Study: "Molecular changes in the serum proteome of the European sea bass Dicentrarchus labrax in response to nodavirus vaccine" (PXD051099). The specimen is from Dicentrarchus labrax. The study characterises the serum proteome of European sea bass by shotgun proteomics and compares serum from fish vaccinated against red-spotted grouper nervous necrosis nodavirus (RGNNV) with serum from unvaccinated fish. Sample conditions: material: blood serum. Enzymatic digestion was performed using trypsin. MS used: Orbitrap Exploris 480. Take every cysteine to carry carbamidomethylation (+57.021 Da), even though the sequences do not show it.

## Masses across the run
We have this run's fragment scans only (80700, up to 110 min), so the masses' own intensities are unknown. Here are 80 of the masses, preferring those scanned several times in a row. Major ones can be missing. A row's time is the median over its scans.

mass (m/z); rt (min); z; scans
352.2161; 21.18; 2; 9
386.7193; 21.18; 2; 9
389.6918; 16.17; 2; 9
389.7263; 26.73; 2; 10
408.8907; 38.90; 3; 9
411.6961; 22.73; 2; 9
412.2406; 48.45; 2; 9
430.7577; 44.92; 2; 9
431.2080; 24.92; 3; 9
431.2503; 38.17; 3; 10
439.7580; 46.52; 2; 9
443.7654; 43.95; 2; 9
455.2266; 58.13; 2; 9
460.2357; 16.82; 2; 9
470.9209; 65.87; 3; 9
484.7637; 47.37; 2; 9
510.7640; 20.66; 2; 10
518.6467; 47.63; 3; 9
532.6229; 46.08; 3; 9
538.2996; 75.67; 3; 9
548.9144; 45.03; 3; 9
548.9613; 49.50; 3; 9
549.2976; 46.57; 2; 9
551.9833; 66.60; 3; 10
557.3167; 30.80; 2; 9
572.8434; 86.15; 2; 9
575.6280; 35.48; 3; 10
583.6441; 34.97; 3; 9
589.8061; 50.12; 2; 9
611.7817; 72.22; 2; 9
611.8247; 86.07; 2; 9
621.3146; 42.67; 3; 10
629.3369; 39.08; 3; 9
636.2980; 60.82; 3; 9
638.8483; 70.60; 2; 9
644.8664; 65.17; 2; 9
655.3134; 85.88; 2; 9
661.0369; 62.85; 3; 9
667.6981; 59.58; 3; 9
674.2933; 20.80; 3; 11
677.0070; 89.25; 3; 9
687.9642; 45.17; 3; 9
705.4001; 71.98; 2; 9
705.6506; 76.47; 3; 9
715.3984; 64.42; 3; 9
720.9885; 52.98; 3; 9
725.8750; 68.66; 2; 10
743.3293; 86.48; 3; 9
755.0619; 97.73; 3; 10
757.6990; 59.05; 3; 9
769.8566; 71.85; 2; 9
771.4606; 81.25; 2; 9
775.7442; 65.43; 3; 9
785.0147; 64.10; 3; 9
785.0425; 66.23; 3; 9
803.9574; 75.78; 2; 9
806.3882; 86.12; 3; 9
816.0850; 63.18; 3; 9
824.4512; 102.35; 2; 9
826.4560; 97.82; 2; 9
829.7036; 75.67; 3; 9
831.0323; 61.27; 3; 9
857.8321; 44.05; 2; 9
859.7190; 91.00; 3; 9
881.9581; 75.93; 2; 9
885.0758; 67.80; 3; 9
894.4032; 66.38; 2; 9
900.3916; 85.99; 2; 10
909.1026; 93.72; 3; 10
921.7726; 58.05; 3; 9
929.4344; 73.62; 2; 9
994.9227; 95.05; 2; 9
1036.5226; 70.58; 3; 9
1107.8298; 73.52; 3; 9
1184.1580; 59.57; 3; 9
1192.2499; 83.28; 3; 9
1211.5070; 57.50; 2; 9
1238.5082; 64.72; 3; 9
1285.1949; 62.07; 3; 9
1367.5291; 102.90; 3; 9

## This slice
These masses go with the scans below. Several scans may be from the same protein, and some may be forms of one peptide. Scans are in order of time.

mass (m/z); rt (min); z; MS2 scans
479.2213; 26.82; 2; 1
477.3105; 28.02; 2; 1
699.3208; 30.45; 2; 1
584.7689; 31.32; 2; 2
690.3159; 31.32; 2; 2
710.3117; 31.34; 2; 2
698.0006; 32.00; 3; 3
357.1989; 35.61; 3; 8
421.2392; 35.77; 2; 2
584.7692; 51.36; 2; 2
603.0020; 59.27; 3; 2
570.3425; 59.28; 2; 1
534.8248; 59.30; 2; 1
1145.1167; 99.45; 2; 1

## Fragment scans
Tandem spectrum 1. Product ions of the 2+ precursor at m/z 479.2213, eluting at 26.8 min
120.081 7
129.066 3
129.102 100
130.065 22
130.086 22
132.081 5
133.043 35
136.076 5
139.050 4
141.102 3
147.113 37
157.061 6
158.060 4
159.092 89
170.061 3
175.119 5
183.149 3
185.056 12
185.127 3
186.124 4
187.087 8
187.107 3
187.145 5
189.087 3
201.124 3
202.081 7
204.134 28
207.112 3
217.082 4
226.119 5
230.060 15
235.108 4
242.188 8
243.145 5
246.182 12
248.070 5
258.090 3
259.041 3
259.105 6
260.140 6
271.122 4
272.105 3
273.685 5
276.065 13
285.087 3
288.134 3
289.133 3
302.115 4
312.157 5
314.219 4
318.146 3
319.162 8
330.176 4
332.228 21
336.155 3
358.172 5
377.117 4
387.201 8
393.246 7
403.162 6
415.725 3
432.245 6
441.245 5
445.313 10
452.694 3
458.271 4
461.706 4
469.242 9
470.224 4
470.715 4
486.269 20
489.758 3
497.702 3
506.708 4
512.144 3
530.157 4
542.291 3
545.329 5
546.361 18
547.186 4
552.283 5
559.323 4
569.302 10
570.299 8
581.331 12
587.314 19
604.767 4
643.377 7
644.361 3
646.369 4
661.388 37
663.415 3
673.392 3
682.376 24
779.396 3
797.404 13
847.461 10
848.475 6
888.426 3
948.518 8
Candidate: CDTTSFVK
Est. probability: 99%
Close rivals: -
From: Complement component c3-1 (C3, F8R8R0)
Peak assignments:
| m/z | ion |
|---|---|
| 129.102 | y1-H2O |
| 147.113 | y1 |
| 133.043 | a1 |
| 682.376 | y6 |
| 130.086 | y1-NH3 |
| 797.404 | y7 |
| 276.065 | b2 |
| 246.182 | y2 |
| 581.331 | y5 |
| 120.081 | Imm-F |
| 393.246 | y3 |
| 248.070 | a2 |
| 377.117 | b3 |
| 547.186 | b5-H2O |
| 470.715 | p-NH3^2+ |
| 779.396 | y7-H2O |
| 318.146 | TSF-H2O internal |
| 336.155 | TSF internal |

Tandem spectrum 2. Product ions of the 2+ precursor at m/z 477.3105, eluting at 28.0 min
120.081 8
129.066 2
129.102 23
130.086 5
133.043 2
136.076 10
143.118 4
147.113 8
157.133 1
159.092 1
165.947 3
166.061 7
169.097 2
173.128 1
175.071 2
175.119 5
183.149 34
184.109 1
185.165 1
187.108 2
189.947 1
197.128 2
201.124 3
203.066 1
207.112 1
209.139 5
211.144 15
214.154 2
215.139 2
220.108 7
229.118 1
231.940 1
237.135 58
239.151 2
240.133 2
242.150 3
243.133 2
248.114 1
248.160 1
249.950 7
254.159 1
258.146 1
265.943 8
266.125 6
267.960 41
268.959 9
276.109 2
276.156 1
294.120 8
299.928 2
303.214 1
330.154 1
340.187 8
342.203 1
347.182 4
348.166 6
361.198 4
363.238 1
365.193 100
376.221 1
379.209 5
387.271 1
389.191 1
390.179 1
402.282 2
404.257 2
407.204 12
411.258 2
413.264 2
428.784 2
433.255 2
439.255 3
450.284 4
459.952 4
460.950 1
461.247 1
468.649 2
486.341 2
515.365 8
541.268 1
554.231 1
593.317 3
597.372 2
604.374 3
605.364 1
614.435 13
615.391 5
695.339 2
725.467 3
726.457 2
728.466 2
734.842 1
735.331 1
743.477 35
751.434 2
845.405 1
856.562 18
Candidate: PLEVIVRK
Est. probability: 99%
Close rivals: -
From: Complement component c3-1 (C3, F8R8R0)
Peak assignments:
| m/z | ion |
|---|---|
| 743.477 | y6 |
| 183.149 | a2 |
| 129.102 | y1-H2O |
| 856.562 | y7 |
| 211.144 | b2 |
| 614.435 | y5 |
| 147.113 | y1 |
| 340.187 | b3 |
| 515.365 | y4 |
| 130.086 | y1-NH3 |
| 725.467 | y6-H2O |
| 439.255 | b4 |
| 402.282 | y3 |
| 428.784 | y7^2+ |
| 404.257 | b7^2+ |
| 411.258 | a4 |
| 726.457 | y6-NH3 |
| 303.214 | y2 |
| 363.238 | y6-H2O^2+ |
| 342.203 | LEV internal |

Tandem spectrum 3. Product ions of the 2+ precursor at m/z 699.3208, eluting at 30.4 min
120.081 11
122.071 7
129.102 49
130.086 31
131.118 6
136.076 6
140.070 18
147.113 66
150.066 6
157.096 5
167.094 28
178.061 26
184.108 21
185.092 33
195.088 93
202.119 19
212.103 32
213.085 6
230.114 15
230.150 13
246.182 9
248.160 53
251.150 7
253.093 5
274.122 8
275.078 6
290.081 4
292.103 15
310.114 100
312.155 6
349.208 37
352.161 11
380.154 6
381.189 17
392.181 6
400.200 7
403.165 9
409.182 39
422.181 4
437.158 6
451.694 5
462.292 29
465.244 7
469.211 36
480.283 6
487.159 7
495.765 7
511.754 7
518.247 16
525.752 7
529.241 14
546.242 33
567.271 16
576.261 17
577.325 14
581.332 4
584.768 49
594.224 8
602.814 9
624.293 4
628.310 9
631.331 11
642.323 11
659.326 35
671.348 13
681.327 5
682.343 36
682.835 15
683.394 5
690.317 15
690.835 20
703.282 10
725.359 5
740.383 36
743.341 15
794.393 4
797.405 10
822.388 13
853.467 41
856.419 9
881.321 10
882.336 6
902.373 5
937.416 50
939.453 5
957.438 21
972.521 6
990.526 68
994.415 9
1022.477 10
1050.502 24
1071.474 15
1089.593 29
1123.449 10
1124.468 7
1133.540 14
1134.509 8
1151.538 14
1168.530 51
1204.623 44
Compared with scan 1, the neutral mass is about 440.20 Da heavier. Recurring here: that scan's y1, y2, y5 and y7.
Candidate: QTPNCDTTSFVK
Est. probability: 99%
Close rivals: -
From: Complement component c3-1 (C3, F8R8R0)
Peak assignments:
| m/z | ion |
|---|---|
| 147.113 | y1 |
| 1168.530 | y10 |
| 584.768 | y10^2+ |
| 129.102 | y1-H2O |
| 212.103 | b2-H2O |
| 130.086 | y1-NH3 |
| 957.438 | y8 |
| 202.119 | a2 |
| 576.261 | y10-NH3^2+ |
| 1071.474 | y9 |
| 230.114 | b2 |
| 690.317 | p-H2O^2+ |
| 120.081 | Imm-F |
| 797.405 | y7 |
| 246.182 | y2 |
| 487.159 | PNCD internal |
| 213.085 | b2-NH3 |
| 480.283 | y4 |
| 581.332 | y5 |

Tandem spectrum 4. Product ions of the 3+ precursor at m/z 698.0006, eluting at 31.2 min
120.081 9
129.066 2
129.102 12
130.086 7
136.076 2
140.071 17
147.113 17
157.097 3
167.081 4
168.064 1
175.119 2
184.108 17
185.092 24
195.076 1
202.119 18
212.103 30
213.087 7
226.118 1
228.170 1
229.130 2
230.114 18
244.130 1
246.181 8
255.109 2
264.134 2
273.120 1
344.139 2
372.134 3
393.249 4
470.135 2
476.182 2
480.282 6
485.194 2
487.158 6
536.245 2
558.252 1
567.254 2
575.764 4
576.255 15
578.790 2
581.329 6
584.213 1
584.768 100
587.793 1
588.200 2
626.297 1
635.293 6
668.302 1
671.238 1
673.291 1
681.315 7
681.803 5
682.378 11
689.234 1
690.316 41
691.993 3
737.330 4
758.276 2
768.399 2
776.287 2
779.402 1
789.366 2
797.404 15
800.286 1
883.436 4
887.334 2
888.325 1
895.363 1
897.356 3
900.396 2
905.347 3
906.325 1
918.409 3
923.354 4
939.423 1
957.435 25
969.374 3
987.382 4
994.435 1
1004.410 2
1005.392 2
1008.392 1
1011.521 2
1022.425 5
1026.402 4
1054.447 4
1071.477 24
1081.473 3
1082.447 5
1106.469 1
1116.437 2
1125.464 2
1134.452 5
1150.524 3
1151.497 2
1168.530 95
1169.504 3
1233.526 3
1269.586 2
Relative to scan 3, the neutral mass is about 694.35 Da heavier. Recurring here: that scan's y2, y4, y5, y7, y8, y9, y10 and y10^2+.
Candidate: LPACPRQTPNCDTTSFVK
Est. probability: 99%
Close rivals: -
From: Complement component c3-1 (C3, F8R8R0)
Peak assignments:
| m/z | ion |
|---|---|
| 584.768 | y10^2+ |
| 1168.530 | y10 |
| 690.316 | y12-H2O^2+ |
| 212.103 | PN internal |
| 957.435 | y8 |
| 1071.477 | y9 |
| 230.114 | QT internal |
| 202.119 | QT-CO internal |
| 147.113 | y1 |
| 184.108 | PN-CO internal |
| 576.255 | y10-NH3^2+ |
| 797.404 | y7 |
| 129.102 | y1-H2O |
| 682.378 | y6 |
| 120.081 | Imm-F |
| 246.181 | y2 |
| 130.086 | y1-NH3 |
| 635.293 | y11^2+ |
| 480.282 | y4 |
| 487.158 | PNCD internal |
| 581.329 | y5 |
| 393.249 | y3 |
| 575.764 | y10-H2O^2+ |
| 1054.447 | y9-NH3 |
| 372.134 | PNC internal |
| 691.993 | p-H2O^3+ |
| 1150.524 | y10-H2O |
| 1151.497 | y10-NH3 |
| 536.245 | y9^2+ |
| 1269.586 | y11 |
| 939.423 | y8-H2O |
| 228.170 | y2-H2O |

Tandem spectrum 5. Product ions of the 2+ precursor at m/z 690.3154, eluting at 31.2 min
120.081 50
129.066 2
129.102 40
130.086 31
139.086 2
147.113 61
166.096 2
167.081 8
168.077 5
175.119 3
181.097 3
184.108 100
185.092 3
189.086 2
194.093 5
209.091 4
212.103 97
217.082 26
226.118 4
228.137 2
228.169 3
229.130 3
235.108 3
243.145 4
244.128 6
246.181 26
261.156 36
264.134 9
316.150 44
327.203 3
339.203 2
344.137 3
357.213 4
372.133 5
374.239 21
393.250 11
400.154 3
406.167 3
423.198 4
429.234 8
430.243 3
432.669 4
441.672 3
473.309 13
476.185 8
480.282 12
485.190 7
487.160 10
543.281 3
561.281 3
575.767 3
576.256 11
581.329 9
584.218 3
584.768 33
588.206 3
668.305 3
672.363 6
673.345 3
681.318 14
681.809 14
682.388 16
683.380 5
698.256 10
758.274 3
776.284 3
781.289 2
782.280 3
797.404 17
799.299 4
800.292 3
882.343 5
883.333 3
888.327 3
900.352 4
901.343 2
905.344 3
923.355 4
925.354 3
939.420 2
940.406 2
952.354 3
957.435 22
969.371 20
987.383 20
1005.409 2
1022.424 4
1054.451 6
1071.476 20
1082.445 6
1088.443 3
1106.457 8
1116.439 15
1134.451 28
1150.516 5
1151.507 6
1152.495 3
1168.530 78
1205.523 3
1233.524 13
Compared with scan 3, this peptide measures about 18.01 Da lighter. Shared peaks include scan 3's y2, y4, y5, y7, y8, y9, y10 and y10^2+. Shifted by that mass: scan 3's b2 to 212.103.
Candidate: QT(-18.01)PNCDTTSFVK
Est. probability: 90%
Close rivals: -
From: Complement component c3-1 (C3, F8R8R0)
Peak assignments:
| m/z | ion |
|---|---|
| 184.108 | a2 |
| 212.103 | b2 |
| 1168.530 | y10 |
| 147.113 | y1 |
| 120.081 | Imm-F |
| 129.102 | y1-H2O |
| 584.768 | y10^2+ |
| 130.086 | y1-NH3 |
| 1134.451 | b10 |
| 246.181 | y2 |
| 217.082 | DT internal |
| 957.435 | y8 |
| 969.371 | b9-H2O |
| 1071.476 | y9 |
| 987.383 | b9 |
| 797.404 | y7 |
| 1116.439 | b10-H2O |
| 681.318 | p-H2O^2+ |
| 681.809 | p-NH3^2+ |
| 1233.524 | b11 |
| 480.282 | y4 |
| 576.256 | y10-NH3^2+ |
| 393.250 | y3 |
| 698.256 | b6 |
| 487.160 | PNCD internal |
| 581.329 | y5 |
| 1106.457 | a10 |
| 1151.507 | y10-NH3 |
| 1054.451 | y9-NH3 |
| 372.133 | PNC internal |
| 194.093 | b2-H2O |
| 1150.516 | y10-H2O |
| 882.343 | b8-H2O |
| 900.352 | b8 |
| 799.299 | b7 |
| 423.198 | b4 |
| 588.206 | PNCDT internal |
| 406.167 | b4-NH3 |
| 228.169 | y2-H2O |
| 1205.523 | a11 |
| 575.767 | y10-H2O^2+ |
| 883.333 | b8-NH3 |
| 782.280 | b7-NH3 |
| 181.097 | T(-18.01)P internal |
| 235.108 | SF internal |
| 189.086 | TS internal |
| 939.420 | y8-H2O |
| 940.406 | y8-NH3 |
| 781.289 | b7-H2O |

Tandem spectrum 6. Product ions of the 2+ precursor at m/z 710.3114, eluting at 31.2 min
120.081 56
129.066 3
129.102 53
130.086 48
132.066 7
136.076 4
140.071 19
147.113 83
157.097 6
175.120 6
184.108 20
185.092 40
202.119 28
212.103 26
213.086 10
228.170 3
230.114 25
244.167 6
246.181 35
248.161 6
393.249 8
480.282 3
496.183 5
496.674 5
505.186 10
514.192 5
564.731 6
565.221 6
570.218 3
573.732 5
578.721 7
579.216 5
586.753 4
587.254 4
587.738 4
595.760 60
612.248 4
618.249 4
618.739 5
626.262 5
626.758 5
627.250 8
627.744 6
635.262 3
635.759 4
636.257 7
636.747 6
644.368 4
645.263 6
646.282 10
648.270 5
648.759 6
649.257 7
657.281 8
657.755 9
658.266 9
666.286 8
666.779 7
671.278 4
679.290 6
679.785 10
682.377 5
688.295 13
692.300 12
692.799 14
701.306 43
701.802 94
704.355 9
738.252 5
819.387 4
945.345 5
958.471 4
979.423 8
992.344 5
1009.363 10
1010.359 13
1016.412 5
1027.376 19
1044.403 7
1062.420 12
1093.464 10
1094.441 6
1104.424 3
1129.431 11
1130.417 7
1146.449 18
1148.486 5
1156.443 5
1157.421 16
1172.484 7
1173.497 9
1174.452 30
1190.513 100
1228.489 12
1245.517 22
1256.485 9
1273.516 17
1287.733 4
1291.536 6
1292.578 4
Compared with scan 3, this peptide measures about 21.98 Da heavier. The peaks in common include scan 3's b2, y1, y2 and y4. Shifted by that mass, divided by the ion's charge: scan 3's y7 to 819.387, y8 to 979.423, y9 to 1093.464, y10 to 1190.513, y10^2+ to 595.760.
Candidate: QTPNCDTTSFVK plus a sodium ion in place of a proton (+21.982 Da), site not determined
Est. probability: 90%
Close rivals: -
From: Complement component c3-1 (C3, F8R8R0)
Peak assignments:
| m/z | ion |
|---|---|
| 1190.513 | y10 |
| 701.802 | p-NH3^2+ |
| 147.113 | y1 |
| 595.760 | y10^2+ |
| 120.081 | Imm-F |
| 129.102 | y1-H2O |
| 130.086 | y1-NH3 |
| 701.306 | p-H2O^2+ |
| 246.181 | y2 |
| 1174.452 | b10 |
| 202.119 | a2 |
| 212.103 | b2-H2O |
| 230.114 | b2 |
| 1245.517 | a11 |
| 1027.376 | b9 |
| 1146.449 | a10 |
| 1273.516 | b11 |
| 1157.421 | b10-NH3 |
| 1010.359 | b9-NH3 |
| 213.086 | b2-NH3 |
| 1093.464 | y9 |
| 1009.363 | b9-H2O |
| 646.282 | y11^2+ |
| 1256.485 | b11-NH3 |
| 393.249 | y3 |
| 979.423 | y8 |
| 738.252 | b6 |
| 682.377 | y6 |
| 1156.443 | b10-H2O |
| 587.254 | y10-H2O^2+ 13C |
| 586.753 | y10-H2O^2+ |
| 819.387 | y7 |
| 228.170 | y2-H2O |
| 480.282 | y4 |

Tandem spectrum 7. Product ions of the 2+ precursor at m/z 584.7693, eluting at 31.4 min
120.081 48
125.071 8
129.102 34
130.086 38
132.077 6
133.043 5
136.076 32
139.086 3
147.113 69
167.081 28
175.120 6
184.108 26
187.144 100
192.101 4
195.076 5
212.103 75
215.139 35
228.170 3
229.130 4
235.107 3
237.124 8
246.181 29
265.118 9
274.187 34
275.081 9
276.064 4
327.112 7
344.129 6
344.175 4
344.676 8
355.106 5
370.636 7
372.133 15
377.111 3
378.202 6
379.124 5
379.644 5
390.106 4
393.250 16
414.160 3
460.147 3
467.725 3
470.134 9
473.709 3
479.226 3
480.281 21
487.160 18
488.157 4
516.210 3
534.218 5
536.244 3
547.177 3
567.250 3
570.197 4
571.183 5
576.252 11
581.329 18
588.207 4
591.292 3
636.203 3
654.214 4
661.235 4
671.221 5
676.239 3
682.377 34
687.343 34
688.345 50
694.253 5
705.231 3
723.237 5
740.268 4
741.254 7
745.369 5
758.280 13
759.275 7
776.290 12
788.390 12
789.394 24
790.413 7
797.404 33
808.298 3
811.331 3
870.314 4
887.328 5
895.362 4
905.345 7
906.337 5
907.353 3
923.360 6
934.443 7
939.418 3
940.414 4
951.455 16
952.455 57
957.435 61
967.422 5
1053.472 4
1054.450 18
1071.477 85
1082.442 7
Relative to scan 1, this peptide measures about 211.10 Da heavier. Recurring here: that scan's y1, y2, y3, y5, y6 and y7. Shifted by that mass: scan 1's b2 to 487.160 (b4 here), b3 to 588.207 (b5 here).
Candidate: PNCDTTSFVK
Est. probability: 99%
Close rivals: -
From: Complement component c3-1 (C3, F8R8R0)
Peak assignments:
| m/z | ion |
|---|---|
| 1071.477 | y9 |
| 212.103 | b2 |
| 147.113 | y1 |
| 957.435 | y8 |
| 120.081 | Imm-F |
| 130.086 | y1-NH3 |
| 682.377 | y6 |
| 129.102 | y1-H2O |
| 797.404 | y7 |
| 246.181 | y2 |
| 184.108 | a2 |
| 480.281 | y4 |
| 1054.450 | y9-NH3 |
| 487.160 | b4 |
| 581.329 | y5 |
| 393.250 | y3 |
| 372.133 | b3 |
| 758.280 | b7-H2O |
| 776.290 | b7 |
| 576.252 | p-NH3^2+ |
| 470.134 | b4-NH3 |
| 275.081 | NC internal |
| 905.345 | b8-H2O |
| 923.360 | b8 |
| 906.337 | b8-NH3 |
| 571.183 | b5-NH3 |
| 195.076 | b2-NH3 |
| 133.043 | Imm-C(cam) |
| 355.106 | b3-NH3 |
| 588.207 | b5 |
| 895.362 | a8 |
| 570.197 | b5-H2O |
| 940.414 | y8-NH3 |
| 1053.472 | y9-H2O |
| 276.064 | CD internal |
| 390.106 | NCD internal |
| 939.418 | y8-H2O |
| 228.170 | y2-H2O |
| 235.107 | SF internal |
| 536.244 | y9^2+ |
| 377.111 | CDT internal |

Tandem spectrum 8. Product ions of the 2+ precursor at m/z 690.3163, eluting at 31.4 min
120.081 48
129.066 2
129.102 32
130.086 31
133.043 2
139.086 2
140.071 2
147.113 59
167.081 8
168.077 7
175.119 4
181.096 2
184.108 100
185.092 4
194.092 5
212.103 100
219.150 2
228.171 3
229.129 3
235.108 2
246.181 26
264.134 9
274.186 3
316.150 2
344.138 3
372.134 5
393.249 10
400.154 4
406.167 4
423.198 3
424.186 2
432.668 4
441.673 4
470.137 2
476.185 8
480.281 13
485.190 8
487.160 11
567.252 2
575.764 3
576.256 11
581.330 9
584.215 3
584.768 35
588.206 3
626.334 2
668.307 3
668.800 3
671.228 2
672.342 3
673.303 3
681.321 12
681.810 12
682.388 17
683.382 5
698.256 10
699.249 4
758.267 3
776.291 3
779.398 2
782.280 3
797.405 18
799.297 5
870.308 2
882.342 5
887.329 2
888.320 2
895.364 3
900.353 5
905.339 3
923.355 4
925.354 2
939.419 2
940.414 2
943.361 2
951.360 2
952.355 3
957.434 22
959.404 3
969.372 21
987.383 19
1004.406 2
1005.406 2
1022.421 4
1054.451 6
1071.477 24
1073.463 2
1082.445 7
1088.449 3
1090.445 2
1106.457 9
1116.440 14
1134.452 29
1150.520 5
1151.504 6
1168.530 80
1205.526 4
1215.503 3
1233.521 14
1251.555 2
The same precursor as scan 5 and at about the same time. Shared peaks include scan 5's y3, y4, y5, y7, y8, y9, y10 and y10^2+.
Candidate: QT(-18.01)PNCDTTSFVK
Est. probability: 90%
Close rivals: -
From: Complement component c3-1 (C3, F8R8R0)
Peak assignments:
| m/z | ion |
|---|---|
| 184.108 | a2 |
| 212.103 | b2 |
| 1168.530 | y10 |
| 147.113 | y1 |
| 120.081 | Imm-F |
| 584.768 | y10^2+ |
| 129.102 | y1-H2O |
| 130.086 | y1-NH3 |
| 1134.452 | b10 |
| 246.181 | y2 |
| 1071.477 | y9 |
| 957.434 | y8 |
| 969.372 | b9-H2O |
| 987.383 | b9 |
| 797.405 | y7 |
| 1116.440 | b10-H2O |
| 1233.521 | b11 |
| 480.281 | y4 |
| 487.160 | PNCD internal |
| 576.256 | y10-NH3^2+ |
| 698.256 | b6 |
| 393.249 | y3 |
| 581.330 | y5 |
| 1106.457 | a10 |
| 1054.451 | y9-NH3 |
| 1151.504 | y10-NH3 |
| 194.092 | b2-H2O |
| 900.353 | b8 |
| 1150.520 | y10-H2O |
| 882.342 | b8-H2O |
| 372.134 | PNC internal |
| 799.297 | b7 |
| 1205.526 | a11 |
| 228.171 | y2-H2O |
| 423.198 | b4 |
| 588.206 | PNCDT internal |
| 575.764 | y10-H2O^2+ |
| 1215.503 | b11-H2O |
| 782.280 | b7-NH3 |
| 181.096 | T(-18.01)P internal |
| 779.398 | y7-H2O |
| 235.108 | SF internal |
| 940.414 | y8-NH3 |
| 939.419 | y8-H2O |
| 133.043 | Imm-C(cam) |

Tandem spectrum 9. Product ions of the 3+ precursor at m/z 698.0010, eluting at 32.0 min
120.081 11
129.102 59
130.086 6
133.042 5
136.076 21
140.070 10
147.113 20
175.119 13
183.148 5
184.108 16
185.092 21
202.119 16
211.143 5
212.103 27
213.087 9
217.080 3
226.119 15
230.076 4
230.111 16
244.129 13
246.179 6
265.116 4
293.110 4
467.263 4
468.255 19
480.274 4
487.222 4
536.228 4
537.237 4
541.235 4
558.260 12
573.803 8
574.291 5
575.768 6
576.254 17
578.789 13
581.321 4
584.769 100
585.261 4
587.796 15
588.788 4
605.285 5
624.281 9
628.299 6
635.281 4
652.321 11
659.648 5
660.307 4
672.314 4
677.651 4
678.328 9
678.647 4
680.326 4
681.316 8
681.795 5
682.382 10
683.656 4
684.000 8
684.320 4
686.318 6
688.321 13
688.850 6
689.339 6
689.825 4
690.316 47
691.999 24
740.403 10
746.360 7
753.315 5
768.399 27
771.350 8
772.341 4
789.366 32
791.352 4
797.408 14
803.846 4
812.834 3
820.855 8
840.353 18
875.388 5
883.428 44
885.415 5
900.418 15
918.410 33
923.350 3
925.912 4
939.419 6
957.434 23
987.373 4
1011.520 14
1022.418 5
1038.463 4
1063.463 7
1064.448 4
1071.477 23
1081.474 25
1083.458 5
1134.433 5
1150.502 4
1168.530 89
The same precursor as scan 4. Recurring here: that scan's y5, y6, y7, y8, y9, y10, y10^2+ and y11^2+.
Candidate: LPACPRQTPNCDTTSFVK
Est. probability: 99%
Close rivals: -
From: Complement component c3-1 (C3, F8R8R0)
Peak assignments:
| m/z | ion |
|---|---|
| 584.769 | y10^2+ |
| 1168.530 | y10 |
| 129.102 | y1-H2O |
| 690.316 | y12-H2O^2+ |
| 691.999 | p-H2O^3+ |
| 957.434 | y8 |
| 1071.477 | y9 |
| 147.113 | y1 |
| 576.254 | y10-NH3^2+ |
| 797.408 | y7 |
| 120.081 | Imm-F |
| 682.382 | y6 |
| 678.328 | b6-NH3 |
| 130.086 | y1-NH3 |
| 575.768 | y10-H2O^2+ |
| 246.179 | y2 |
| 939.419 | y8-H2O |
| 133.042 | Imm-C(cam) |
| 183.148 | a2 |
| 211.143 | b2 |
| 635.281 | y11^2+ |
| 581.321 | y5 |
| 480.274 | y4 |
| 660.307 | y17^3+ |
| 1150.502 | y10-H2O |

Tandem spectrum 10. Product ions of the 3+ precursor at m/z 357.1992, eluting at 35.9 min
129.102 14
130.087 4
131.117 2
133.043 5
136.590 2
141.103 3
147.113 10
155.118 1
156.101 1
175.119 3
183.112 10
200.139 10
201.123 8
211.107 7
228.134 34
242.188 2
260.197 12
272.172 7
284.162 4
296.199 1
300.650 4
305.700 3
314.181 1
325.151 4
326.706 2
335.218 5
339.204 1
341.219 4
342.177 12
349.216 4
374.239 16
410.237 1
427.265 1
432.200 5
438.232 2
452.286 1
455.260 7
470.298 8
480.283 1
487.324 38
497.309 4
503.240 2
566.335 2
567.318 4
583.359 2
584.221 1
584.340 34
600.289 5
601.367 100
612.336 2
Candidate: DIKLPACPR
Est. probability: 90%
Close rivals: -
From: Complement component c3-1 (C3, F8R8R0)
Peak assignments:
| m/z | ion |
|---|---|
| 470.298 | b4 |
| 201.123 | a2 |
| 211.107 | b2-H2O |
| 272.172 | y2 |
| 600.289 | y5 |
| 432.200 | y3 |
| 133.043 | Imm-C(cam) |
| 300.650 | y5^2+ |
| 175.119 | y1 |
| 503.240 | y4 |
| 136.590 | y2^2+ |
| 452.286 | b4-H2O |
| 339.204 | b3-H2O |

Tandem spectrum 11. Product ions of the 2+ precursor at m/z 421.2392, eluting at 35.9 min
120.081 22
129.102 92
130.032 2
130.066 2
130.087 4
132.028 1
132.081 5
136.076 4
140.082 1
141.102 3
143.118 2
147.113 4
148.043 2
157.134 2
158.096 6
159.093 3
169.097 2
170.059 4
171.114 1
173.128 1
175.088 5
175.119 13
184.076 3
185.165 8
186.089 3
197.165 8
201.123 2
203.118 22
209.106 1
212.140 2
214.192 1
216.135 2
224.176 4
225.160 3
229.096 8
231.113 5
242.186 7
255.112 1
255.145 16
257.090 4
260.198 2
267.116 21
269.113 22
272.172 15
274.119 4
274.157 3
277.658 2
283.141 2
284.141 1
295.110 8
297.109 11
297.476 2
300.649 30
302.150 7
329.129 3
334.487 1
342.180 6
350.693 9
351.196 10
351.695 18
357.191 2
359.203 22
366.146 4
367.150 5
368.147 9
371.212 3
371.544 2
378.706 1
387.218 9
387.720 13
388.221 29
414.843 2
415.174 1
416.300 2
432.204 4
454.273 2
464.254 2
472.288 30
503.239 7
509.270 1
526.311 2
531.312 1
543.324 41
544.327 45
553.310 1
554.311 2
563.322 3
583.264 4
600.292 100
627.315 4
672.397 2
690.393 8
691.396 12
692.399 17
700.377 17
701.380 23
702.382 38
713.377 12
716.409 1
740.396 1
Compared with scan 10, the neutral mass is about 228.11 Da lighter. Recurring here: scan 10's y1, y2, y3, y4, y5 and y5^2+. Shifted by that mass: scan 10's b4 to 242.186 (b2 here).
Candidate: KLPACPR
Est. probability: 99%
Close rivals: -
From: Complement component c3-1 (C3, F8R8R0)
Peak assignments:
| m/z | ion |
|---|---|
| 600.292 | y5 |
| 300.649 | y5^2+ |
| 255.145 | y2-NH3 |
| 272.172 | y2 |
| 175.119 | y1 |
| 713.377 | y6 |
| 242.186 | b2 |
| 503.239 | y4 |
| 224.176 | b2-H2O |
| 432.204 | y3 |
| 583.264 | y5-NH3 |
| 329.129 | PAC internal |
| 225.160 | b2-NH3 |
| 357.191 | y6^2+ |
| 415.174 | y3-NH3 |
| 214.192 | a2 |

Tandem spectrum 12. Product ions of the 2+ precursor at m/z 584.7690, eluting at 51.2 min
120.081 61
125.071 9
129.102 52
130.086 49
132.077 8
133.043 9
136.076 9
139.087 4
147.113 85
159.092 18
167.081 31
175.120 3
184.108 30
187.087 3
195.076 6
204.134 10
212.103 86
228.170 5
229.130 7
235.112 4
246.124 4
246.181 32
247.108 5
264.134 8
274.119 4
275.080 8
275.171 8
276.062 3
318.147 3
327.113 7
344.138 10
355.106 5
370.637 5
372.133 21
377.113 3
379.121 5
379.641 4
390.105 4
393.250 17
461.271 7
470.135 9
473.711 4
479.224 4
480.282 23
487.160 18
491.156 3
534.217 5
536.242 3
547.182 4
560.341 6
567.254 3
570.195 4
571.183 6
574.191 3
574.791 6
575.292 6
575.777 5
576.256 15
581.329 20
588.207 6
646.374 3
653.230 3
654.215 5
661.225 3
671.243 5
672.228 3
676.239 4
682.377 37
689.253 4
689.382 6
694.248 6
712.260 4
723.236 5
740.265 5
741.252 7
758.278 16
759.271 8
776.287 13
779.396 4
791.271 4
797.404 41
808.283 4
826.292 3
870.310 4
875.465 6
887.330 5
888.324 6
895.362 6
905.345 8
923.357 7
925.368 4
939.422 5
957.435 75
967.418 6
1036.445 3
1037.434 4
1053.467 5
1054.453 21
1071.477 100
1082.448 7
The same precursor as scan 7, but 20 min later. Shared peaks include that scan's y3, y4, y5, y6, y7, y8, y9 and y9^2+.
Candidate: PNCDTTSFVK
Est. probability: 99%
Close rivals: -
From: Complement component c3-1 (C3, F8R8R0)
Peak assignments:
| m/z | ion |
|---|---|
| 1071.477 | y9 |
| 212.103 | b2 |
| 147.113 | y1 |
| 957.435 | y8 |
| 120.081 | Imm-F |
| 129.102 | y1-H2O |
| 130.086 | y1-NH3 |
| 797.404 | y7 |
| 682.377 | y6 |
| 246.181 | y2 |
| 184.108 | a2 |
| 480.282 | y4 |
| 372.133 | b3 |
| 1054.453 | y9-NH3 |
| 581.329 | y5 |
| 487.160 | b4 |
| 393.250 | y3 |
| 758.278 | b7-H2O |
| 576.256 | p-NH3^2+ |
| 776.287 | b7 |
| 344.138 | a3 |
| 470.135 | b4-NH3 |
| 133.043 | Imm-C(cam) |
| 275.080 | NC internal |
| 905.345 | b8-H2O |
| 923.357 | b8 |
| 588.207 | b5 |
| 195.076 | b2-NH3 |
| 895.362 | a8 |
| 571.183 | b5-NH3 |
| 671.243 | b6-H2O |
| 228.170 | y2-H2O |
| 355.106 | b3-NH3 |
| 939.422 | y8-H2O |
| 1053.467 | y9-H2O |
| 570.195 | b5-H2O |
| 779.396 | y7-H2O |
| 390.105 | NCD internal |
| 479.224 | y8^2+ |
| 689.253 | b6 |
| 377.113 | CDT internal |
| 536.242 | y9^2+ |
| 672.228 | b6-NH3 |
| 491.156 | NCDT internal |

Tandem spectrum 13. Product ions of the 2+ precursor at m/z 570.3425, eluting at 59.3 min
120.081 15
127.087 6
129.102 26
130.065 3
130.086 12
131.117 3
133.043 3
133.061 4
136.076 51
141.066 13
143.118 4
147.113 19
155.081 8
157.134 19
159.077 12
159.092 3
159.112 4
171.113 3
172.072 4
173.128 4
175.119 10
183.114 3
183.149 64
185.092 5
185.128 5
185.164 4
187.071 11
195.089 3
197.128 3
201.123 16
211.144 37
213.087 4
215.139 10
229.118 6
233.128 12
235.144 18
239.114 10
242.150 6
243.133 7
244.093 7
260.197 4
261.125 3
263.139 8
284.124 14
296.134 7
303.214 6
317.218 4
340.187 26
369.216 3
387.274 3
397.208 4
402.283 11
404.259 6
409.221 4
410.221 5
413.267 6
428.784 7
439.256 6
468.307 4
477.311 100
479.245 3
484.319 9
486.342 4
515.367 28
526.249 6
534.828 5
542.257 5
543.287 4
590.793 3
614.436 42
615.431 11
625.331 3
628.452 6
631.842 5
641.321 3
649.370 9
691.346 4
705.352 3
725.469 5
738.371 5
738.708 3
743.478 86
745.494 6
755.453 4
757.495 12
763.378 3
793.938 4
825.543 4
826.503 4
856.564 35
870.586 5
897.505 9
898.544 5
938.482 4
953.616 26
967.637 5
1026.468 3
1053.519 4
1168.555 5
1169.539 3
Compared with scan 2, this peptide measures about 186.06 Da heavier. The peaks in common include scan 2's y1, y2, y3, y4, y5, y6, y7 and y7^2+. Shifted by that mass: that scan's b2 to 397.208 (b4 here), b3 to 526.249 (b5 here).
Candidate: ADPLEVIVRK
Est. probability: 99%
Close rivals: -
From: Complement component c3-1 (C3, F8R8R0)
Peak assignments:
| m/z | ion |
|---|---|
| 477.311 | y8^2+ |
| 743.478 | y6 |
| 183.149 | PL-CO internal |
| 614.436 | y5 |
| 211.144 | PL internal |
| 856.564 | y7 |
| 515.367 | y4 |
| 340.187 | PLE internal |
| 129.102 | y1-H2O |
| 953.616 | y8 |
| 147.113 | y1 |
| 201.123 | EV-CO internal |
| 284.124 | b3 |
| 130.086 | y1-NH3 |
| 159.077 | a2 |
| 187.071 | b2 |
| 402.283 | y3 |
| 215.139 | LE-CO internal |
| 243.133 | LE internal |
| 428.784 | y7^2+ |
| 526.249 | b5 |
| 229.118 | EV internal |
| 439.256 | PLEV internal |
| 303.214 | y2 |
| 534.828 | y9^2+ |
| 725.469 | y6-H2O |
| 185.092 | DP-CO internal |
| 213.087 | DP internal |
| 468.307 | y8-H2O^2+ |
| 397.208 | b4 |
| 369.216 | a4 |

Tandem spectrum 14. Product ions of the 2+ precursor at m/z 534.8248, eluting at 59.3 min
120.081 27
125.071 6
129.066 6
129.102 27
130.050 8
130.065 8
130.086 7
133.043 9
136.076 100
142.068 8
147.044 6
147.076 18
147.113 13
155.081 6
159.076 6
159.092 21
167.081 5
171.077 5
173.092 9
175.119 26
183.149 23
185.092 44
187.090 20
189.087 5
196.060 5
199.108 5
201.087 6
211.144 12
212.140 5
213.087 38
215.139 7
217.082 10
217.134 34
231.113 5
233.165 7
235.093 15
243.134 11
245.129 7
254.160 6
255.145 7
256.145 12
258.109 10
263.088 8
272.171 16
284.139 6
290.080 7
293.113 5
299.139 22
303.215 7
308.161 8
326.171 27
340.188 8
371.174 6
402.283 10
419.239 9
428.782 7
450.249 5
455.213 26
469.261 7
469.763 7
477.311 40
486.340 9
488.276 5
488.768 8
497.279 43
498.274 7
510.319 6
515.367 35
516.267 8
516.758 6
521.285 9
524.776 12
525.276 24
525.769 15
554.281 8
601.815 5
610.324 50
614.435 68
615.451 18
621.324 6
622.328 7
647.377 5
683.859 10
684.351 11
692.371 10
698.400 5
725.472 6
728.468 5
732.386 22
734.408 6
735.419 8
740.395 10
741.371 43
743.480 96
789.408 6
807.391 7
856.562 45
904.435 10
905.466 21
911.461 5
Against scan 13, the neutral mass is about 71.04 Da lighter. Shared peaks include scan 13's y2, y3, y4, y5, y6, y7, y7^2+ and y8^2+. Moved by the same mass: that scan's b3 to 213.087 (b2 here), b4 to 326.171 (b3 here), b5 to 455.213 (b4 here).
Candidate: DPLEVIVRK
Est. probability: 99%
Close rivals: -
From: Complement component c3-1 (C3, F8R8R0)
Peak assignments:
| m/z | ion |
|---|---|
| 743.480 | y6 |
| 614.435 | y5 |
| 856.562 | y7 |
| 185.092 | a2 |
| 477.311 | y8^2+ |
| 213.087 | b2 |
| 515.367 | y4 |
| 129.102 | y1-H2O |
| 326.171 | b3 |
| 455.213 | b4 |
| 147.113 | y1 |
| 402.283 | y3 |
| 340.188 | PLE internal |
| 554.281 | b5 |
| 308.161 | b3-H2O |
| 428.782 | y7^2+ |
| 130.086 | y1-NH3 |
| 303.215 | y2 |
| 725.472 | y6-H2O |

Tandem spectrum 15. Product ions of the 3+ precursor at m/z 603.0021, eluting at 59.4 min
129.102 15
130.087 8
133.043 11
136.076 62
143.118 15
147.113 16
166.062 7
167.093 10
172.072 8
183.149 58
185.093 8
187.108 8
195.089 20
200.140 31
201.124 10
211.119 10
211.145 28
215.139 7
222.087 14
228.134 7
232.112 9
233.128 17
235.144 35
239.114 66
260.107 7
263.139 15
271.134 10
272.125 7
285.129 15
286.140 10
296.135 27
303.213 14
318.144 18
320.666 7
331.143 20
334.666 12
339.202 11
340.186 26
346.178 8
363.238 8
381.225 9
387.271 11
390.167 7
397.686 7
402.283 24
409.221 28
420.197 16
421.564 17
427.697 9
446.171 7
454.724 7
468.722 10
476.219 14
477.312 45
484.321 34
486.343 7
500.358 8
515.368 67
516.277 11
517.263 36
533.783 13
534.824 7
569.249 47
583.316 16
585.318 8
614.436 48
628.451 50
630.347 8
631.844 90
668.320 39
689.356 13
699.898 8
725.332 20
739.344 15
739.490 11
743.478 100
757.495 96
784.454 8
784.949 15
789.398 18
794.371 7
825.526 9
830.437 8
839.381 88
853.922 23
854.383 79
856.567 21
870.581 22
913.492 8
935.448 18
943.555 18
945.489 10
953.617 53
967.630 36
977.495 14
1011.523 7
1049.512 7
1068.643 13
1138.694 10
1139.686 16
Relative to scan 13, the neutral mass is about 667.31 Da heavier. Shared peaks include that scan's y3, y4, y5, y6, y7, y8, y8^2+ and y9^2+. Shifted by that mass: that scan's b2 to 854.383 (b8 here).
Candidate: THGICVADPLEVIVRK
Est. probability: 99%
Close rivals: -
From: Complement component c3-1 (C3, F8R8R0)
Peak assignments:
| m/z | ion |
|---|---|
| 743.478 | y6 |
| 854.383 | b8 |
| 515.368 | y4 |
| 239.114 | b2 |
| 953.617 | y8 |
| 614.436 | y5 |
| 569.249 | b5 |
| 477.312 | y8^2+ |
| 668.320 | b6 |
| 409.221 | b4 |
| 296.135 | b3 |
| 340.186 | PLE internal |
| 402.283 | y3 |
| 856.567 | y7 |
| 331.143 | GIC internal |
| 147.113 | y1 |
| 1139.686 | y10 |
| 129.102 | y1-H2O |
| 784.949 | y14^2+ |
| 285.129 | b5^2+ |
| 303.213 | y2 |
| 476.219 | b9^2+ |
| 1068.643 | y9 |
| 334.666 | b6^2+ |
| 133.043 | Imm-C(cam) |
| 286.140 | VAD internal |
| 211.119 | a2 |
| 427.697 | b8^2+ |
| 381.225 | a4 |
| 699.898 | y12^2+ |
| 130.087 | y1-NH3 |
| 363.238 | y6-H2O^2+ |
| 446.171 | CVAD internal |
| 534.824 | y9^2+ |

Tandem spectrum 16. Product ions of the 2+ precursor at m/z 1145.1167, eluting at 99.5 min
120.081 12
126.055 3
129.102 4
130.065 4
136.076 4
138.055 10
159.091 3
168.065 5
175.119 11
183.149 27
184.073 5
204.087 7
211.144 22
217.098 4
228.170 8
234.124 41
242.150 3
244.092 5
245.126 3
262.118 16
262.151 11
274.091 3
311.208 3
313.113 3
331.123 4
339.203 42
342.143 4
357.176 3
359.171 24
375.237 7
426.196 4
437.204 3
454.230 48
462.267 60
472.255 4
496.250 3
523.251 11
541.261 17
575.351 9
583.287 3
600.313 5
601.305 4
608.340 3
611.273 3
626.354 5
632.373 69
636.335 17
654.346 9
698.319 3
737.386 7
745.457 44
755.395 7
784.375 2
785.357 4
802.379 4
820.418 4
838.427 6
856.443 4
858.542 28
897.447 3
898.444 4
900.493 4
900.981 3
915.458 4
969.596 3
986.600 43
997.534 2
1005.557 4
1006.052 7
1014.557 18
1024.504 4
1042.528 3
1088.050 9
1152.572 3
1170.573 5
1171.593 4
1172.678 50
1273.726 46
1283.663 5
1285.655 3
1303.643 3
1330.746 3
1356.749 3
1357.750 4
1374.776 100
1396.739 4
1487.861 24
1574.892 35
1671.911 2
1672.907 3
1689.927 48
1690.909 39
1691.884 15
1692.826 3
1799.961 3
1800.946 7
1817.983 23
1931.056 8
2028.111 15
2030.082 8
Candidate: NFPLQDSITTWQIIGISLSR
Est. probability: 99%
Close rivals: -
From: Complement component c3-1 (C3, F8R8R0)
Peak assignments:
| m/z | ion |
|---|---|
| 1374.776 | y12 |
| 632.373 | y6 |
| 462.267 | y4 |
| 1172.678 | y10 |
| 454.230 | PLQD internal |
| 1689.927 | y15 |
| 1273.726 | y11 |
| 745.457 | y7 |
| 986.600 | y9 |
| 339.203 | PLQ internal |
| 234.124 | a2 |
| 1574.892 | y14 |
| 858.542 | y8 |
| 183.149 | PL-CO internal |
| 359.171 | b3 |
| 1487.861 | y13 |
| 1817.983 | y16 |
| 211.144 | PL internal |
| 1014.557 | y18^2+ |
| 541.261 | PLQDS internal |
| 262.118 | b2 |
| 120.081 | Imm-F |
| 175.119 | y1 |
| 262.151 | y2 |
| 575.351 | y5 |
| 654.346 | PLQDSI internal |
| 1931.056 | y17 |
| 1006.052 | y18-NH3^2+ |
| 1800.946 | y16-NH3 |
| 375.237 | y3 |
| 244.092 | QD internal |
| 600.313 | b5 |
| 915.458 | b8 |
| 802.379 | b7 |
| 1005.557 | y18-H2O^2+ |
| 342.143 | b3-NH3 |
| 1357.750 | y12-NH3 |
| 472.255 | b4 |
| 331.123 | QDS internal |
| 900.493 | y16-H2O^2+ |
| 698.319 | b6-NH3 |
| 897.447 | b8-H2O |
| 245.126 | y2-NH3 |
| 1799.961 | y16-H2O |
| 900.981 | y16-NH3^2+ |
| 242.150 | LQ internal |
| 1672.907 | y15-H2O 13C |
| 159.091 | Imm-W |
| 357.176 | LQD internal |
| 583.287 | b5-NH3 |
| 313.113 | QDS-H2O internal |
| 1303.643 | b11 |
| 1671.911 | y15-H2O |

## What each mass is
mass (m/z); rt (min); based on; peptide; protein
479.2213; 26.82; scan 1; CDTTSFVK; Complement component c3-1 (F8R8R0)
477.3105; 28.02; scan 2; PLEVIVRK; Complement component c3-1 (F8R8R0)
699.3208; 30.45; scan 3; QTPNCDTTSFVK; Complement component c3-1 (F8R8R0)
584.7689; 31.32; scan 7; PNCDTTSFVK; Complement component c3-1 (F8R8R0)
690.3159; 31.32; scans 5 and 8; QT(-18.01)PNCDTTSFVK; Complement component c3-1 (F8R8R0)
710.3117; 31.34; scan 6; QTPNCDTTSFVK with a sodium ion in place of a proton (+21.982 Da) (unlocalised); Complement component c3-1 (F8R8R0)
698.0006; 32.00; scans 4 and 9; LPACPRQTPNCDTTSFVK; Complement component c3-1 (F8R8R0)
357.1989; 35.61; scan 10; DIKLPACPR; Complement component c3-1 (F8R8R0)
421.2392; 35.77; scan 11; KLPACPR; Complement component c3-1 (F8R8R0)
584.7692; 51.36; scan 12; PNCDTTSFVK; Complement component c3-1 (F8R8R0)
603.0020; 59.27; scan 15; THGICVADPLEVIVRK; Complement component c3-1 (F8R8R0)
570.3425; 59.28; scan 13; ADPLEVIVRK; Complement component c3-1 (F8R8R0)
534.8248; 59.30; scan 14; DPLEVIVRK; Complement component c3-1 (F8R8R0)
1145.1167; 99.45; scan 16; NFPLQDSITTWQIIGISLSR; Complement component c3-1 (F8R8R0)

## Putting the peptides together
- Scans 1, 2, 3, 4, 5, 6, 7, 8, 9, 10, 11, 12, 13, 14, 15 and 16: 11 peptides of Complement component c3-1 (C3, F8R8R0). These scans cover residues 762-818 of its 1653 residues.